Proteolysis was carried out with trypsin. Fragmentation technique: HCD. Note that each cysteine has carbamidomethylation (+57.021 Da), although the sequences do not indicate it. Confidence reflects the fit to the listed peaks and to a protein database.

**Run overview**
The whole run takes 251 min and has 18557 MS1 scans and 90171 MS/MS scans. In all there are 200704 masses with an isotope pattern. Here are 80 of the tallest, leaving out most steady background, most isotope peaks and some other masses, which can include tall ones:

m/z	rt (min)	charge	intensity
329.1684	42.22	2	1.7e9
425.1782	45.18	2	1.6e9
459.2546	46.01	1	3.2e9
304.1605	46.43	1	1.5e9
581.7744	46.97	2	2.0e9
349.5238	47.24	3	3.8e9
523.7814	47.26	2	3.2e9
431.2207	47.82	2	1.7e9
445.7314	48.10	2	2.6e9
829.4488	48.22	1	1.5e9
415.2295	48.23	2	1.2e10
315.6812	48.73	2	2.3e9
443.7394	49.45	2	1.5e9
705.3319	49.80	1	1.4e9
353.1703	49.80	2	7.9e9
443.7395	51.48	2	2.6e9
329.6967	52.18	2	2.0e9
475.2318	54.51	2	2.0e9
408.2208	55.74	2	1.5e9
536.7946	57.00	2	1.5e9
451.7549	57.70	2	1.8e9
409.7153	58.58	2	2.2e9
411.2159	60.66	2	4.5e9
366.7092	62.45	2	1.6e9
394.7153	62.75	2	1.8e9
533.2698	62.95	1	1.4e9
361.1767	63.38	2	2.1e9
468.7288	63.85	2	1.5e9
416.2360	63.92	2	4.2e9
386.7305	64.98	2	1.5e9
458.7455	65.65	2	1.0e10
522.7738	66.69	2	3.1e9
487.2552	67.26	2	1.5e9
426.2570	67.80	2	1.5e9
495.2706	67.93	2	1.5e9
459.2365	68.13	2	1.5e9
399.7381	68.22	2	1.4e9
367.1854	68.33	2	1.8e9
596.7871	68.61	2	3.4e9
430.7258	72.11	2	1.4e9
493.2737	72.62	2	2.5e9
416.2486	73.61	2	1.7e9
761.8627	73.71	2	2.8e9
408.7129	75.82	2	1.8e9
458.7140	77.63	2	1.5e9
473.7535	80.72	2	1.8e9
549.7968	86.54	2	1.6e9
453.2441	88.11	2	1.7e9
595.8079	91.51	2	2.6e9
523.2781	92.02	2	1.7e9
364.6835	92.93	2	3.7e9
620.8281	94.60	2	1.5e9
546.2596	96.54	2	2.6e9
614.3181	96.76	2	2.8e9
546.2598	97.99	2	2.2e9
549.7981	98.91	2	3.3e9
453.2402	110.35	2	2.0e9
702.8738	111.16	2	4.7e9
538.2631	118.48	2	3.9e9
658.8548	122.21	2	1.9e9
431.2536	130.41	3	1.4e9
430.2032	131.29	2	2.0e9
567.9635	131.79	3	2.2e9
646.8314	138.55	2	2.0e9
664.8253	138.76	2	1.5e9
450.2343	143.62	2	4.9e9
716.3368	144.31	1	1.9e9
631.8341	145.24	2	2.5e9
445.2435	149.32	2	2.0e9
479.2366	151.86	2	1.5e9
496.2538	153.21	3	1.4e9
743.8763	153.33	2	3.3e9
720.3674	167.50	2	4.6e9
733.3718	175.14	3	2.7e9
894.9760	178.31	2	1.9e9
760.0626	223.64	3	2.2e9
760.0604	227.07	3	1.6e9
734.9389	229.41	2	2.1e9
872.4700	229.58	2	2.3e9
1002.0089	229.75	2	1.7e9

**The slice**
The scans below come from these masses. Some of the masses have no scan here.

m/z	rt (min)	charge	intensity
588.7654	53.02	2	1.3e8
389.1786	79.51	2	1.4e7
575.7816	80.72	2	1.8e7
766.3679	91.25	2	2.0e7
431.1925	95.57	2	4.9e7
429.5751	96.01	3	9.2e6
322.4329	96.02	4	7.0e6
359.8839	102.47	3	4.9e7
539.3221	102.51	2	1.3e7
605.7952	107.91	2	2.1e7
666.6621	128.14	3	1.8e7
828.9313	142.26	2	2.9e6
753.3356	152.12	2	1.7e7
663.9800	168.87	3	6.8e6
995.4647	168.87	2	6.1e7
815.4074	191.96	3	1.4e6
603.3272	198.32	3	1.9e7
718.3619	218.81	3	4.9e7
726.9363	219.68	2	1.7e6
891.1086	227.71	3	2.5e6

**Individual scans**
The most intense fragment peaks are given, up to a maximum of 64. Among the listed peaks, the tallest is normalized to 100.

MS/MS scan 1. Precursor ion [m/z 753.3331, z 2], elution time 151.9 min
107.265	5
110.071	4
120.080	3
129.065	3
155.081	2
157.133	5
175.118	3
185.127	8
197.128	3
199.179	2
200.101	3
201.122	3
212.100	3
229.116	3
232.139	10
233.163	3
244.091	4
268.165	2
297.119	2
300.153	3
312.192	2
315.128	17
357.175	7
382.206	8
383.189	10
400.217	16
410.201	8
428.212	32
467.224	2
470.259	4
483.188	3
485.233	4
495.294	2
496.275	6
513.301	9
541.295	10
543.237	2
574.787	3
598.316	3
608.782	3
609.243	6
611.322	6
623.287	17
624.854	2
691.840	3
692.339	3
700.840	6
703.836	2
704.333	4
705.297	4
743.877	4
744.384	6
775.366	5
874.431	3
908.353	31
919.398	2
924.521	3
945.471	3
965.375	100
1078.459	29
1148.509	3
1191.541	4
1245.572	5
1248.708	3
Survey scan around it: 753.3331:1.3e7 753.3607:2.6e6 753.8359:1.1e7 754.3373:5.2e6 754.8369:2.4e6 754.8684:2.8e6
Top hit: AGADLIGPSDMMDGR
P(correct): 0.90
Other contenders: none
Fragment annotation:
965.375 y9
428.212 b5
908.353 y8
1078.459 y10
315.128 b4
400.217 a5
232.139 y2
541.295 b6
513.301 a6
410.201 b5-H2O
357.175 GADL internal
609.243 y5
244.091 GAD internal
1191.541 y11
200.101 b3
175.118 y1
129.065 b2
229.116 DL internal
598.316 b7
201.122 DL-CO internal
300.153 ADL internal
483.188 y9 2+
297.119 b4-H2O
155.081 GP internal
268.165 IGP internal

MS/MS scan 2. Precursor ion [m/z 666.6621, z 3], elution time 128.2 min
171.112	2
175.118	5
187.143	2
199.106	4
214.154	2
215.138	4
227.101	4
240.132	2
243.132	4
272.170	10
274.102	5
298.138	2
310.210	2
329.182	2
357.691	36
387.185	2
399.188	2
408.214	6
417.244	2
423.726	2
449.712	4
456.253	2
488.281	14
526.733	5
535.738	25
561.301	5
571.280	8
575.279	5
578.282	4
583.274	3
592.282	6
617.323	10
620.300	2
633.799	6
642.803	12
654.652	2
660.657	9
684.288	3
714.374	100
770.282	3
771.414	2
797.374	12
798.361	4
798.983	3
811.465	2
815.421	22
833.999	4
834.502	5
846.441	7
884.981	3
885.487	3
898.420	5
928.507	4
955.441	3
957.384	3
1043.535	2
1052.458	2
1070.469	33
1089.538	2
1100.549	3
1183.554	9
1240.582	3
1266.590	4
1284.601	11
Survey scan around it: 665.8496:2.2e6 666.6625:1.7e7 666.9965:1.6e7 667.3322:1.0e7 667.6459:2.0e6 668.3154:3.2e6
Top hit: LGERDPETGDLTPEAIER
P(correct): 0.99
Other contenders: none
Fragment annotation:
714.374 y6
357.691 y6 2+
1070.469 b10
535.738 b10 2+
815.421 y7
488.281 y4
642.803 b12 2+
797.374 b7
1284.601 b12
617.323 y5
660.657 precursor-H2O 3+
1183.554 b11
571.280 b5
633.799 b12-H2O 2+
592.282 b11 2+
408.214 y7 2+
274.102 TGD internal
898.420 b8
175.118 y1
526.733 b10-H2O 2+
199.106 TP internal
928.507 y8
227.101 PE internal
215.138 LT internal
1266.590 b12-H2O
449.712 b8 2+
243.132 IE internal
583.274 b11-H2O 2+
955.441 b9
1100.549 y10
387.185 TGDL internal
1052.458 b10-H2O
417.244 y3
399.188 b7 2+
187.143 LT-CO internal
298.138 PEA internal
456.253 b4
171.112 b2
1043.535 y9

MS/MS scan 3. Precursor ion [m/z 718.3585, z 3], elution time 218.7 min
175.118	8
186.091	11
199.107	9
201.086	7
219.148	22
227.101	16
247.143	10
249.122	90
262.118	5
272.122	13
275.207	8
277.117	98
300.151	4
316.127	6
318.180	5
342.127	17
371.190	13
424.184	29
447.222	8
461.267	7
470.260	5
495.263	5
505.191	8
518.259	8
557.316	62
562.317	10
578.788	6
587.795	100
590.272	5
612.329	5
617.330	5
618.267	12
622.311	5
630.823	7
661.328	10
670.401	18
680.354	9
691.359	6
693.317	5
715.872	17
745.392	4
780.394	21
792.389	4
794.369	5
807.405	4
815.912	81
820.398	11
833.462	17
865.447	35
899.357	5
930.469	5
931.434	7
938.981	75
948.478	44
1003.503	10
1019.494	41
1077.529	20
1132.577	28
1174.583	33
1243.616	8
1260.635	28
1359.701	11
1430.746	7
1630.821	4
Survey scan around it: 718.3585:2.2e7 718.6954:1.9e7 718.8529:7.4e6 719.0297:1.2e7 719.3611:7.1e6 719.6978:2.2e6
Top hit: FEFVAEAVQLAQEETGEKK
P(correct): 0.99
Other contenders: none
Fragment annotation:
277.117 b2
249.122 a2
815.912 y15 2+
938.981 y17 2+
1019.494 y9
865.447 y16 2+
424.184 b3
1132.577 y10
1260.635 y11
219.148 FV-CO internal
780.394 y14 2+
715.872 y13 2+
272.122 AEA internal
371.190 VAEA internal
820.398 y7
1359.701 y12
562.317 y5
1003.503 y18 2+
247.143 FV internal
680.354 y12 2+
1243.616 y11-NH3
447.222 EFVA internal
275.207 y2
201.086 AE internal
931.434 y8-NH3
1430.746 y13
630.823 y11 2+
461.267 y4
691.359 y6
930.469 y17-NH3 2+
622.311 y11-NH3 2+
318.180 FVA internal
794.369 b7
1630.821 y15
300.151 VAE internal
807.405 y15-NH3 2+

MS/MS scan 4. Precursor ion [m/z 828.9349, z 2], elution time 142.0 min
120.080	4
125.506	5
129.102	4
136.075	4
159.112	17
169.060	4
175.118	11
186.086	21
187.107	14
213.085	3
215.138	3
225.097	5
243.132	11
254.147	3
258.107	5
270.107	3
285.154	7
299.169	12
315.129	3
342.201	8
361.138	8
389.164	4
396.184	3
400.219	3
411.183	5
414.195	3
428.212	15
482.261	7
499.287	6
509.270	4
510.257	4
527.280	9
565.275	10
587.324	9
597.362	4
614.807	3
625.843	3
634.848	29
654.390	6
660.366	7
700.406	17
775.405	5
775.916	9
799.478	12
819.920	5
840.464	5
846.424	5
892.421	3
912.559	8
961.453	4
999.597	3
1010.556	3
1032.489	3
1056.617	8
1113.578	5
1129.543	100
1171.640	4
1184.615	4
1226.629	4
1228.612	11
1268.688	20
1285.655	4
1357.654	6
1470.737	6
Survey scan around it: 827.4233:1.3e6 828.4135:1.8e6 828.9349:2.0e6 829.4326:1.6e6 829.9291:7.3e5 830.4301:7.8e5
Top hit: SVSDPDGSLVLNQAVR
P(correct): 0.90
Other contenders: none
Fragment annotation:
634.848 y12 2+
1268.688 y12
159.112 a2
700.406 y6
187.107 b2
299.169 QAV internal
799.478 y7
175.118 y1
587.324 y5
912.559 y8
1056.617 y10
1470.737 y14
819.920 precursor-H2O 2+
389.164 b4
1171.640 y11
625.843 y12-H2O 2+
270.107 PDG internal
999.597 y9

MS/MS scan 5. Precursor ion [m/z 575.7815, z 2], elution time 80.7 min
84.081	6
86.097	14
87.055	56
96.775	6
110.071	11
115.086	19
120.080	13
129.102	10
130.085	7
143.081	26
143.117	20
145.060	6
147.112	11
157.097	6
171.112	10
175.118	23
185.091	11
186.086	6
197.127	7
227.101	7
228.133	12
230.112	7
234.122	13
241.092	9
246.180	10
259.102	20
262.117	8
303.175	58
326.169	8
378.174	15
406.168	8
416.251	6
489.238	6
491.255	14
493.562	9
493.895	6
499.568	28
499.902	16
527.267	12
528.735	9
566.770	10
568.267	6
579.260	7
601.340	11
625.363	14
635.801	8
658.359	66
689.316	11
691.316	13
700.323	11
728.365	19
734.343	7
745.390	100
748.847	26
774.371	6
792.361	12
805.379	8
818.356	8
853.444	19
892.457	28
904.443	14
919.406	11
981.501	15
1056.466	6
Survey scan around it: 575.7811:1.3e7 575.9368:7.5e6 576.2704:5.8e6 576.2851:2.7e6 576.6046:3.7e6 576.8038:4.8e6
Top hit: GSNFSGGQLQR
P(correct): 0.99
Other contenders: none
Fragment annotation:
745.390 y7
658.359 y6
303.175 y2
87.055 imm(N)
892.457 y8
175.118 y1
259.102 b3
728.365 y7-NH3
378.174 a4
86.097 imm(L/I)
120.080 imm(F)
601.340 y5
566.770 precursor-H2O 2+
241.092 b3-H2O
406.168 b4
145.060 b2

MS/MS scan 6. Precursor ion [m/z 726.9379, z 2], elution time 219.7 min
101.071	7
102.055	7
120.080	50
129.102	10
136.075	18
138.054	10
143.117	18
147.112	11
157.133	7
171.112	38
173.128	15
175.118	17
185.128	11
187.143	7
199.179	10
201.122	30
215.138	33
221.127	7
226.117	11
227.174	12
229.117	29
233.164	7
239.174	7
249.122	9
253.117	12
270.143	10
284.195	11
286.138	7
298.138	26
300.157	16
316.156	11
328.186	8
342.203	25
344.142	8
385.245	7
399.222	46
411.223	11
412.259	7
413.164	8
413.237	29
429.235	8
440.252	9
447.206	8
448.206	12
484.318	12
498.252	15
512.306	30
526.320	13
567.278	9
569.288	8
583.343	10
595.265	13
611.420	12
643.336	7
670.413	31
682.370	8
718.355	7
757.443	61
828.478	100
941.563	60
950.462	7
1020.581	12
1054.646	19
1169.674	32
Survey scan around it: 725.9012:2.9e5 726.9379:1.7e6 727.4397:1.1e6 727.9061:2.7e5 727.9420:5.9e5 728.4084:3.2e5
Top hit: VAIDLLASPAELLK
P(correct): 0.99
Other contenders: none
Fragment annotation:
828.478 y8
757.443 y7
941.563 y9
399.222 b4
171.112 b2
1169.674 y11
670.413 y6
512.306 b5
201.122 ID-CO internal
229.117 ID internal
413.237 AIDL internal
298.138 PAE internal
342.203 IDL internal
1054.646 y10
143.117 a2
300.157 AID internal
227.174 LL internal
284.195 b3
185.128 AI internal
147.112 y1
411.223 PAEL internal
129.102 y1-H2O
199.179 LL-CO internal
102.055 imm(E)
157.133 AI-CO internal
385.245 LLAS internal

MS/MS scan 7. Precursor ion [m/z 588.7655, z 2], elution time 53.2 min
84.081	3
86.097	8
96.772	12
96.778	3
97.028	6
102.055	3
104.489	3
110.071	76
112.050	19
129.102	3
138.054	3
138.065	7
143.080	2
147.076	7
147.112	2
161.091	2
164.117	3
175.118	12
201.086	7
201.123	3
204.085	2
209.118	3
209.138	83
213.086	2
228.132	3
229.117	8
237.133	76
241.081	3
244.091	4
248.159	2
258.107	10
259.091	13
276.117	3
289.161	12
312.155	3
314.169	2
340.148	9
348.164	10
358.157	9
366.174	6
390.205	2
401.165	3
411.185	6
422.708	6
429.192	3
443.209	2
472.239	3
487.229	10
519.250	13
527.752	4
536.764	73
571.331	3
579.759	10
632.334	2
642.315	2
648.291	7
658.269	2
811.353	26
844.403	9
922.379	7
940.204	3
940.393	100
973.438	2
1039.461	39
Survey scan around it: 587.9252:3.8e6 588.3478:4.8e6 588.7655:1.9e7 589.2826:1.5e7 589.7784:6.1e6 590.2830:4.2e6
Top hit: HVEYETENR
P(correct): 0.99
Other contenders: none
Fragment annotation:
940.393 y7
209.138 a2
110.071 imm(H)
237.133 b2
1039.461 y8
811.353 y6
519.250 y4
289.161 y2
175.118 y1
579.759 precursor-H2O 2+
348.164 b3-H2O
229.117 VE internal
922.379 y7-H2O
648.291 y5
366.174 b3
244.091 EN internal
102.055 imm(E)
201.123 VE-CO internal

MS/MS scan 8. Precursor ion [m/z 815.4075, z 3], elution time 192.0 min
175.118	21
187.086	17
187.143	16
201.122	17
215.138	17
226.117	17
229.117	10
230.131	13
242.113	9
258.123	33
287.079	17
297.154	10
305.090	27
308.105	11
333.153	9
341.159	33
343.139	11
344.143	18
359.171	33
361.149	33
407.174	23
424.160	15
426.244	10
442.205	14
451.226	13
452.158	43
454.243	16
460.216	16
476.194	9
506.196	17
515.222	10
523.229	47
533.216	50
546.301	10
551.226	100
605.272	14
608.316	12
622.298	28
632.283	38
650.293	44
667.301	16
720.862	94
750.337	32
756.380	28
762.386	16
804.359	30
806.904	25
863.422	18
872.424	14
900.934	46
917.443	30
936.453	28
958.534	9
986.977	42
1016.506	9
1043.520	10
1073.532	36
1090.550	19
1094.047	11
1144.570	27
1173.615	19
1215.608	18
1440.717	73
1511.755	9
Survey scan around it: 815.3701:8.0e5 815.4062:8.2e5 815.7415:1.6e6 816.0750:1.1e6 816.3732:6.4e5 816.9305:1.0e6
Top hit: AWTITAGMTAPQAAGVIHTDFER
P(correct): 0.99
Other contenders: none
Fragment annotation:
720.862 y13 2+
1440.717 y13
900.934 y17 2+
986.977 y19 2+
1073.532 y9
258.123 b2
359.171 b3
341.159 b3-H2O
917.443 y7
804.359 y6
936.453 y18 2+
756.380 y14 2+
1144.570 y10
806.904 y15 2+
175.118 y1
1215.608 y11
863.422 y16-H2O 2+
215.138 TI internal
226.117 y3 2+
667.301 y5
187.143 TI-CO internal
454.243 b4-H2O
872.424 y16 2+
451.226 y3
230.131 a2
1094.047 y21 2+
297.154 APQ internal
1043.520 y20 2+
1016.506 y8
1511.755 y14

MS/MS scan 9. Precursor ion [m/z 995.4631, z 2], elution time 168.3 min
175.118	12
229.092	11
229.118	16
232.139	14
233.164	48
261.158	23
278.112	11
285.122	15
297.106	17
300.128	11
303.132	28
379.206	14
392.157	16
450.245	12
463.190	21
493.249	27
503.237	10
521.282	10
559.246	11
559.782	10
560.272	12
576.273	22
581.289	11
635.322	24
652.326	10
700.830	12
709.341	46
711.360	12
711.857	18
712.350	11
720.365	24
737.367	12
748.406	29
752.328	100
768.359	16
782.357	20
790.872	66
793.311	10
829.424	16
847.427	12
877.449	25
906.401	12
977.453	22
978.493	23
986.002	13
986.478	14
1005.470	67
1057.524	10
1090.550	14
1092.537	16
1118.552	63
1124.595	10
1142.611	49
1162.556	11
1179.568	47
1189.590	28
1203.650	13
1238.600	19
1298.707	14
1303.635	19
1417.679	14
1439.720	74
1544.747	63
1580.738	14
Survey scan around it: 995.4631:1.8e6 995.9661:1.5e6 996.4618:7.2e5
Top hit: ANHGISGDPGVIANNYIDY
P(correct): 0.99
Other contenders: none
Fragment annotation:
752.328 b8
1005.470 b11
790.872 b16 2+
1118.552 b12
709.341 b15 2+
1189.590 b13
493.249 b5
463.190 ANNY internal
782.357 b16-NH3 2+
1303.635 b14
1238.600 y11
297.106 y2
392.157 NNY internal
1580.738 b16
1417.679 b15
700.830 b15-NH3 2+
906.401 b10
300.128 ANN internal
559.782 b12 2+
652.326 b14 2+
503.237 b11 2+

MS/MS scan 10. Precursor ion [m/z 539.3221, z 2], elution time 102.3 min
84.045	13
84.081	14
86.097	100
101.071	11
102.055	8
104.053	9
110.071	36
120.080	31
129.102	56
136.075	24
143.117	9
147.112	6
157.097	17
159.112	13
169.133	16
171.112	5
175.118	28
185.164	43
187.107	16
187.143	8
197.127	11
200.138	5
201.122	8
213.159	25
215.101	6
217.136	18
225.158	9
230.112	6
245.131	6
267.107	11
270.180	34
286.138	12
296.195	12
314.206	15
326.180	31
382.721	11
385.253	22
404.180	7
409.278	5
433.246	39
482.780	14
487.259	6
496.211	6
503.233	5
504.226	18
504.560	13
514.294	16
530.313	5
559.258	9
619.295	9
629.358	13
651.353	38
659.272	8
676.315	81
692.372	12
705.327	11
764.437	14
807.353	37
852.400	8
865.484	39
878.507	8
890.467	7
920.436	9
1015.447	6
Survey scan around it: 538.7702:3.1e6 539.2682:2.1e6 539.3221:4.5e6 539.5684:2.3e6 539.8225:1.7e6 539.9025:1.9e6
Top hit: LVTLHEPIR
P(correct): 0.99
Other contenders: none
Fragment annotation:
86.097 imm(L/I)
185.164 a2
433.246 y7 2+
865.484 y7
651.353 y5
110.071 imm(H)
326.180 y5 2+
175.118 y1
213.159 b2
385.253 y3
514.294 y4
314.206 b3
764.437 y6
482.780 y8 2+
84.045 imm(E-H2O)
296.195 b3-H2O
382.721 y6 2+
267.107 HE internal
102.055 imm(E)
201.122 VT internal
409.278 b4-H2O
530.313 precursor-H2O 2+

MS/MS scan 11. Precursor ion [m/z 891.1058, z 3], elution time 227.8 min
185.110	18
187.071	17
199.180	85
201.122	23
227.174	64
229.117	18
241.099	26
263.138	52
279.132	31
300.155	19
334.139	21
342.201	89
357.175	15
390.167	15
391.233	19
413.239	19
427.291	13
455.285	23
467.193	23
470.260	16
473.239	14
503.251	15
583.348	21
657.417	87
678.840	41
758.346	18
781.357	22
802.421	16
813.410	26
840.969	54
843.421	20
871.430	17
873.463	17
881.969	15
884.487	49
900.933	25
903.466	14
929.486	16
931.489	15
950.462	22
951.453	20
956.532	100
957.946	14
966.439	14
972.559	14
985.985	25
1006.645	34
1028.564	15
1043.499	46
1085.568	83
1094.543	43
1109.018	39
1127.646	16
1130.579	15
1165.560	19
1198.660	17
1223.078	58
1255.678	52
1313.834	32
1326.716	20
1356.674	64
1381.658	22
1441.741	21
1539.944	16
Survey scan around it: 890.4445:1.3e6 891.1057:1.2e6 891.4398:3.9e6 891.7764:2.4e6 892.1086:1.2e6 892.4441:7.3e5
Top hit: ILDLMDAVDESIPEPEREIDKPF
P(correct): 0.99
Other contenders: none
Fragment annotation:
342.201 b3
199.180 a2
1356.674 y11
227.174 b2
1223.078 y21 2+
263.138 y2
1043.499 y18 2+
678.840 y11 2+
1109.018 y19 2+
985.985 y17 2+
900.933 y15 2+
455.285 b4
950.462 y16 2+
843.421 y14 2+
1165.560 y20 2+
391.233 y3
1130.579 y9
473.239 LDLM internal
427.291 a4

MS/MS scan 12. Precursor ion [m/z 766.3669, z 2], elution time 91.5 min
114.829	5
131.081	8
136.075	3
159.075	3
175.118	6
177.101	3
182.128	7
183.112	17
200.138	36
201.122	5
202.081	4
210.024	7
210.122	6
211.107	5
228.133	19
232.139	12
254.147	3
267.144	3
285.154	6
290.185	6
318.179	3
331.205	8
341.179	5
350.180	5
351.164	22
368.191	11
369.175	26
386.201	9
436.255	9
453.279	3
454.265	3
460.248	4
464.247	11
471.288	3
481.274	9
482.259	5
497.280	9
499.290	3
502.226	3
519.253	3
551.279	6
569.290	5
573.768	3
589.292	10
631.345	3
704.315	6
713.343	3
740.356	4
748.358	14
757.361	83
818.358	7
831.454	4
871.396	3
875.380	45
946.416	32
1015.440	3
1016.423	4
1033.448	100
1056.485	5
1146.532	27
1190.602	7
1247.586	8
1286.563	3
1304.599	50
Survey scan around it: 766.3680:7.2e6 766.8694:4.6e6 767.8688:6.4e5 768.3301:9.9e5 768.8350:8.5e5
Top hit: QVGTISAGNDEEVGR
P(correct): 0.99
Other contenders: none
Fragment annotation:
1033.448 y10
757.361 precursor-H2O 2+
1304.599 y13
875.380 y8
200.138 a2
946.416 y9
1146.532 y11
369.175 b4-NH3
228.133 b2
183.112 IS-H2O internal
232.139 y2
368.191 b4-H2O
589.292 y5
386.201 b4
481.274 b5-H2O
131.081 GT-CO internal
1247.586 y12
331.205 y3
818.358 y7
210.122 b2-H2O
704.315 y6
175.118 y1
285.154 b3
211.107 b2-NH3
201.122 IS internal
482.259 b5-NH3
569.290 b6-NH3
460.248 y4
1016.423 y10-NH3
499.290 b5
1015.440 y10-H2O
573.768 y11 2+
159.075 GT internal
267.144 b3-H2O
471.288 a5

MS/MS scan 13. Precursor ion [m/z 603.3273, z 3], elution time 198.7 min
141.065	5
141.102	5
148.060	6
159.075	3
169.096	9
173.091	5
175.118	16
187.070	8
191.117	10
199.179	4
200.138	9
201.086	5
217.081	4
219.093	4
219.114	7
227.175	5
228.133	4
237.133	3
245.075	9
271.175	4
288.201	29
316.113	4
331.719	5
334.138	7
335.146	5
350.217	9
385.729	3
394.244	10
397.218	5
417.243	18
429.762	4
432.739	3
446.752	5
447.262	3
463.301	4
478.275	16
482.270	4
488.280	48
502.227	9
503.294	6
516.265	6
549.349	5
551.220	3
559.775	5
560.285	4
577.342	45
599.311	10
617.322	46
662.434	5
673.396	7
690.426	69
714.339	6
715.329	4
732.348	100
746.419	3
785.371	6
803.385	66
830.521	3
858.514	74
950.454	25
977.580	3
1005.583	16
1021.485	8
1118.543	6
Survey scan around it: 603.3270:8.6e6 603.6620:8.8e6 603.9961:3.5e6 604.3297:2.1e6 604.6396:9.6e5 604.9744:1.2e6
Top hit: NLLHVLPAFADEAELR
P(correct): 0.99
Other contenders: none
Fragment annotation:
732.348 y6
858.514 b8
690.426 b6
803.385 y7
488.280 y4
617.322 y5
577.342 b5
288.201 y2
950.454 y8
417.243 y3
478.275 b4
1005.583 b9
175.118 y1
599.311 y5-H2O
394.244 b7 2+
350.217 LHV internal
245.075 DE internal
200.138 a2
169.096 PA internal
502.227 PAFAD internal
187.070 AD internal
1021.485 y9
334.138 FAD internal
673.396 b6-NH3
785.371 y7-H2O
503.294 b9 2+
1118.543 y10
714.339 y6-H2O
662.434 a6
549.349 a5
141.102 PA-CO internal
559.775 y10 2+
201.086 EA internal
227.175 LL internal
173.091 EA-CO internal
217.081 DE-CO internal
271.175 y2-NH3
316.113 ADE internal
228.133 b2
429.762 b8 2+
199.179 LL-CO internal
463.301 LLHV internal
830.521 a8
385.729 b7-NH3 2+
237.133 HV internal
159.075 AD-CO internal

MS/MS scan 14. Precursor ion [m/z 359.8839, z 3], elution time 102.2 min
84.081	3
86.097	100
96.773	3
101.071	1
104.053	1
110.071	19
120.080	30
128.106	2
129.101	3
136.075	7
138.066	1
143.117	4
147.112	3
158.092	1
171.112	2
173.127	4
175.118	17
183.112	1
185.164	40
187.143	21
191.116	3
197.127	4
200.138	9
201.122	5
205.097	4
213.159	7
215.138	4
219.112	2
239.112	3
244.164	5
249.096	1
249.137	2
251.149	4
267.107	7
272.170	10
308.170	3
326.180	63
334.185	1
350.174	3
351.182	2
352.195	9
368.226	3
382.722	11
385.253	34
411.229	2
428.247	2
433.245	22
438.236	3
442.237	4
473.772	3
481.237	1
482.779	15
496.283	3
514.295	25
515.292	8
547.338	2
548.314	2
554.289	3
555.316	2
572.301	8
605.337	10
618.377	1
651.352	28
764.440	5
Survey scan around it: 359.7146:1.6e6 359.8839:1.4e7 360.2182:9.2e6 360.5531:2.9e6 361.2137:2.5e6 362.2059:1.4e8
The same neutral mass as scan 10, at another charge and at about the same time. Recurring here: that scan's y3, y4, y5, y5 2+, y6, y6 2+, y7 2+ and y8 2+.
Top hit: LVTLHEPIR
P(correct): 0.99
Other contenders: none
Fragment annotation:
86.097 imm(L/I)
326.180 y5 2+
185.164 a2
385.253 y3
651.352 y5
514.295 y4
433.245 y7 2+
187.143 TL-CO internal
110.071 imm(H)
175.118 y1
482.779 y8 2+
382.722 y6 2+
352.195 TLH internal
267.107 HE internal
213.159 b2
201.122 VT internal
764.440 y6
173.127 VT-CO internal
251.149 LH internal
215.138 TL internal
197.127 TL-H2O internal
496.283 y4-H2O
473.772 y8-H2O 2+
368.226 y3-NH3
239.112 HE-CO internal
249.137 y4-NH3 2+
249.096 HE-H2O internal
481.237 TLHE internal
158.092 y1-NH3
334.185 TLH-H2O internal
183.112 VT-H2O internal

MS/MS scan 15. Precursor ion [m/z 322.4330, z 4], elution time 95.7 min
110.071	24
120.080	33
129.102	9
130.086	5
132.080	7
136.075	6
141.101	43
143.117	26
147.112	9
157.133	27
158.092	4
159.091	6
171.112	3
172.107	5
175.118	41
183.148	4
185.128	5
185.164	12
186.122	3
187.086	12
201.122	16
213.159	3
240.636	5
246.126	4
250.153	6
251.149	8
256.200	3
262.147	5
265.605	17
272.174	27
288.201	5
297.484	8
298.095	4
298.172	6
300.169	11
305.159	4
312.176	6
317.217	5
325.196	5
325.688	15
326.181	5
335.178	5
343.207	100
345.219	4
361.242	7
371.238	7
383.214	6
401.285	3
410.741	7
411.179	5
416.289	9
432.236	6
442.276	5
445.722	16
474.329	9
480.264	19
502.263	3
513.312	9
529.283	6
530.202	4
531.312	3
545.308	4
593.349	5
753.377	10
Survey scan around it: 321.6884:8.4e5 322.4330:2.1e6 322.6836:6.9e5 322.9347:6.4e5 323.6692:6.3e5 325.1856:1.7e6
Top hit: AIVLHCLPAHR
P(correct): 0.99
Other contenders: none
Fragment annotation:
175.118 y1
157.133 a2
110.071 imm(H)
480.264 y4
445.722 y7 2+
753.377 y6
297.484 y7 3+
383.214 y3
312.176 y2
240.636 y4 2+
185.128 b2
411.179 LHC internal
593.349 y5
335.178 y8 3+
158.092 y1-NH3
256.200 a3
502.263 y8 2+

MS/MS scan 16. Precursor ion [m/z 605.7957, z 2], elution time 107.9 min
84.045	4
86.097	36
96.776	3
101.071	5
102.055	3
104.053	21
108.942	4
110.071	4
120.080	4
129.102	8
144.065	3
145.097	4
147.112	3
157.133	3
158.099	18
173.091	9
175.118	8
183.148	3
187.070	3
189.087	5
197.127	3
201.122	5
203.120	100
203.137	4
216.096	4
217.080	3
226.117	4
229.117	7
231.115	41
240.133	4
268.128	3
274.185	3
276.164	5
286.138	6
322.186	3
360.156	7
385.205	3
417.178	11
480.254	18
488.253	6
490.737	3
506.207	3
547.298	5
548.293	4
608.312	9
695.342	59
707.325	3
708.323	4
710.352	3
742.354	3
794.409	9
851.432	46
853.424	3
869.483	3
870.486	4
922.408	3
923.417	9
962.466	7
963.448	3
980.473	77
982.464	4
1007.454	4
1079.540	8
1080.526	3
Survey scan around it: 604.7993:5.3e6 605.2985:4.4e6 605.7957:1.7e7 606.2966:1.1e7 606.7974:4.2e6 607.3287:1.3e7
Top hit: MVEGVSQGFTR
P(correct): 0.99
Other contenders: none
Fragment annotation:
203.120 a2
980.473 y9
695.342 y6
851.432 y8
231.115 b2
104.053 imm(M)
480.254 y4
417.178 b4
608.312 y5
794.409 y7
175.118 y1
1079.540 y10
962.466 y9-H2O
229.117 VE internal
360.156 b3
286.138 VEG internal
201.122 VE-CO internal
276.164 y2
101.071 imm(Q)
120.080 imm(F)
216.096 SQ internal
84.045 imm(E-H2O)
102.055 imm(E)
963.448 y9-NH3
187.070 EG internal
490.737 y9 2+
385.205 VEGV internal
268.128 VEG-H2O internal

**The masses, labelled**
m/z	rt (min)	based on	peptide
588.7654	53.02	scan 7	HVEYETENR
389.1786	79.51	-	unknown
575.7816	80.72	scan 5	GSNFSGGQLQR
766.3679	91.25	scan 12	QVGTISAGNDEEVGR
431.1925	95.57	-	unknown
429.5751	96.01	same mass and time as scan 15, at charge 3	AIVLHCLPAHR
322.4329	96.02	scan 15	AIVLHCLPAHR
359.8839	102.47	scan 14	LVTLHEPIR
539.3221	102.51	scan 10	LVTLHEPIR
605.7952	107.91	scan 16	MVEGVSQGFTR
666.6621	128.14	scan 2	LGERDPETGDLTPEAIER
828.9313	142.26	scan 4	SVSDPDGSLVLNQAVR
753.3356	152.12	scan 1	AGADLIGPSDMMDGR
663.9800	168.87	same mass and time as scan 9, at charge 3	ANHGISGDPGVIANNYIDY
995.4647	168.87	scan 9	ANHGISGDPGVIANNYIDY
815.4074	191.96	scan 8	AWTITAGMTAPQAAGVIHTDFER
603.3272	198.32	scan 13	NLLHVLPAFADEAELR
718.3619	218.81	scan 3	FEFVAEAVQLAQEETGEKK
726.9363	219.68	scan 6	VAIDLLASPAELLK
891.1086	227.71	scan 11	ILDLMDAVDESIPEPEREIDKPF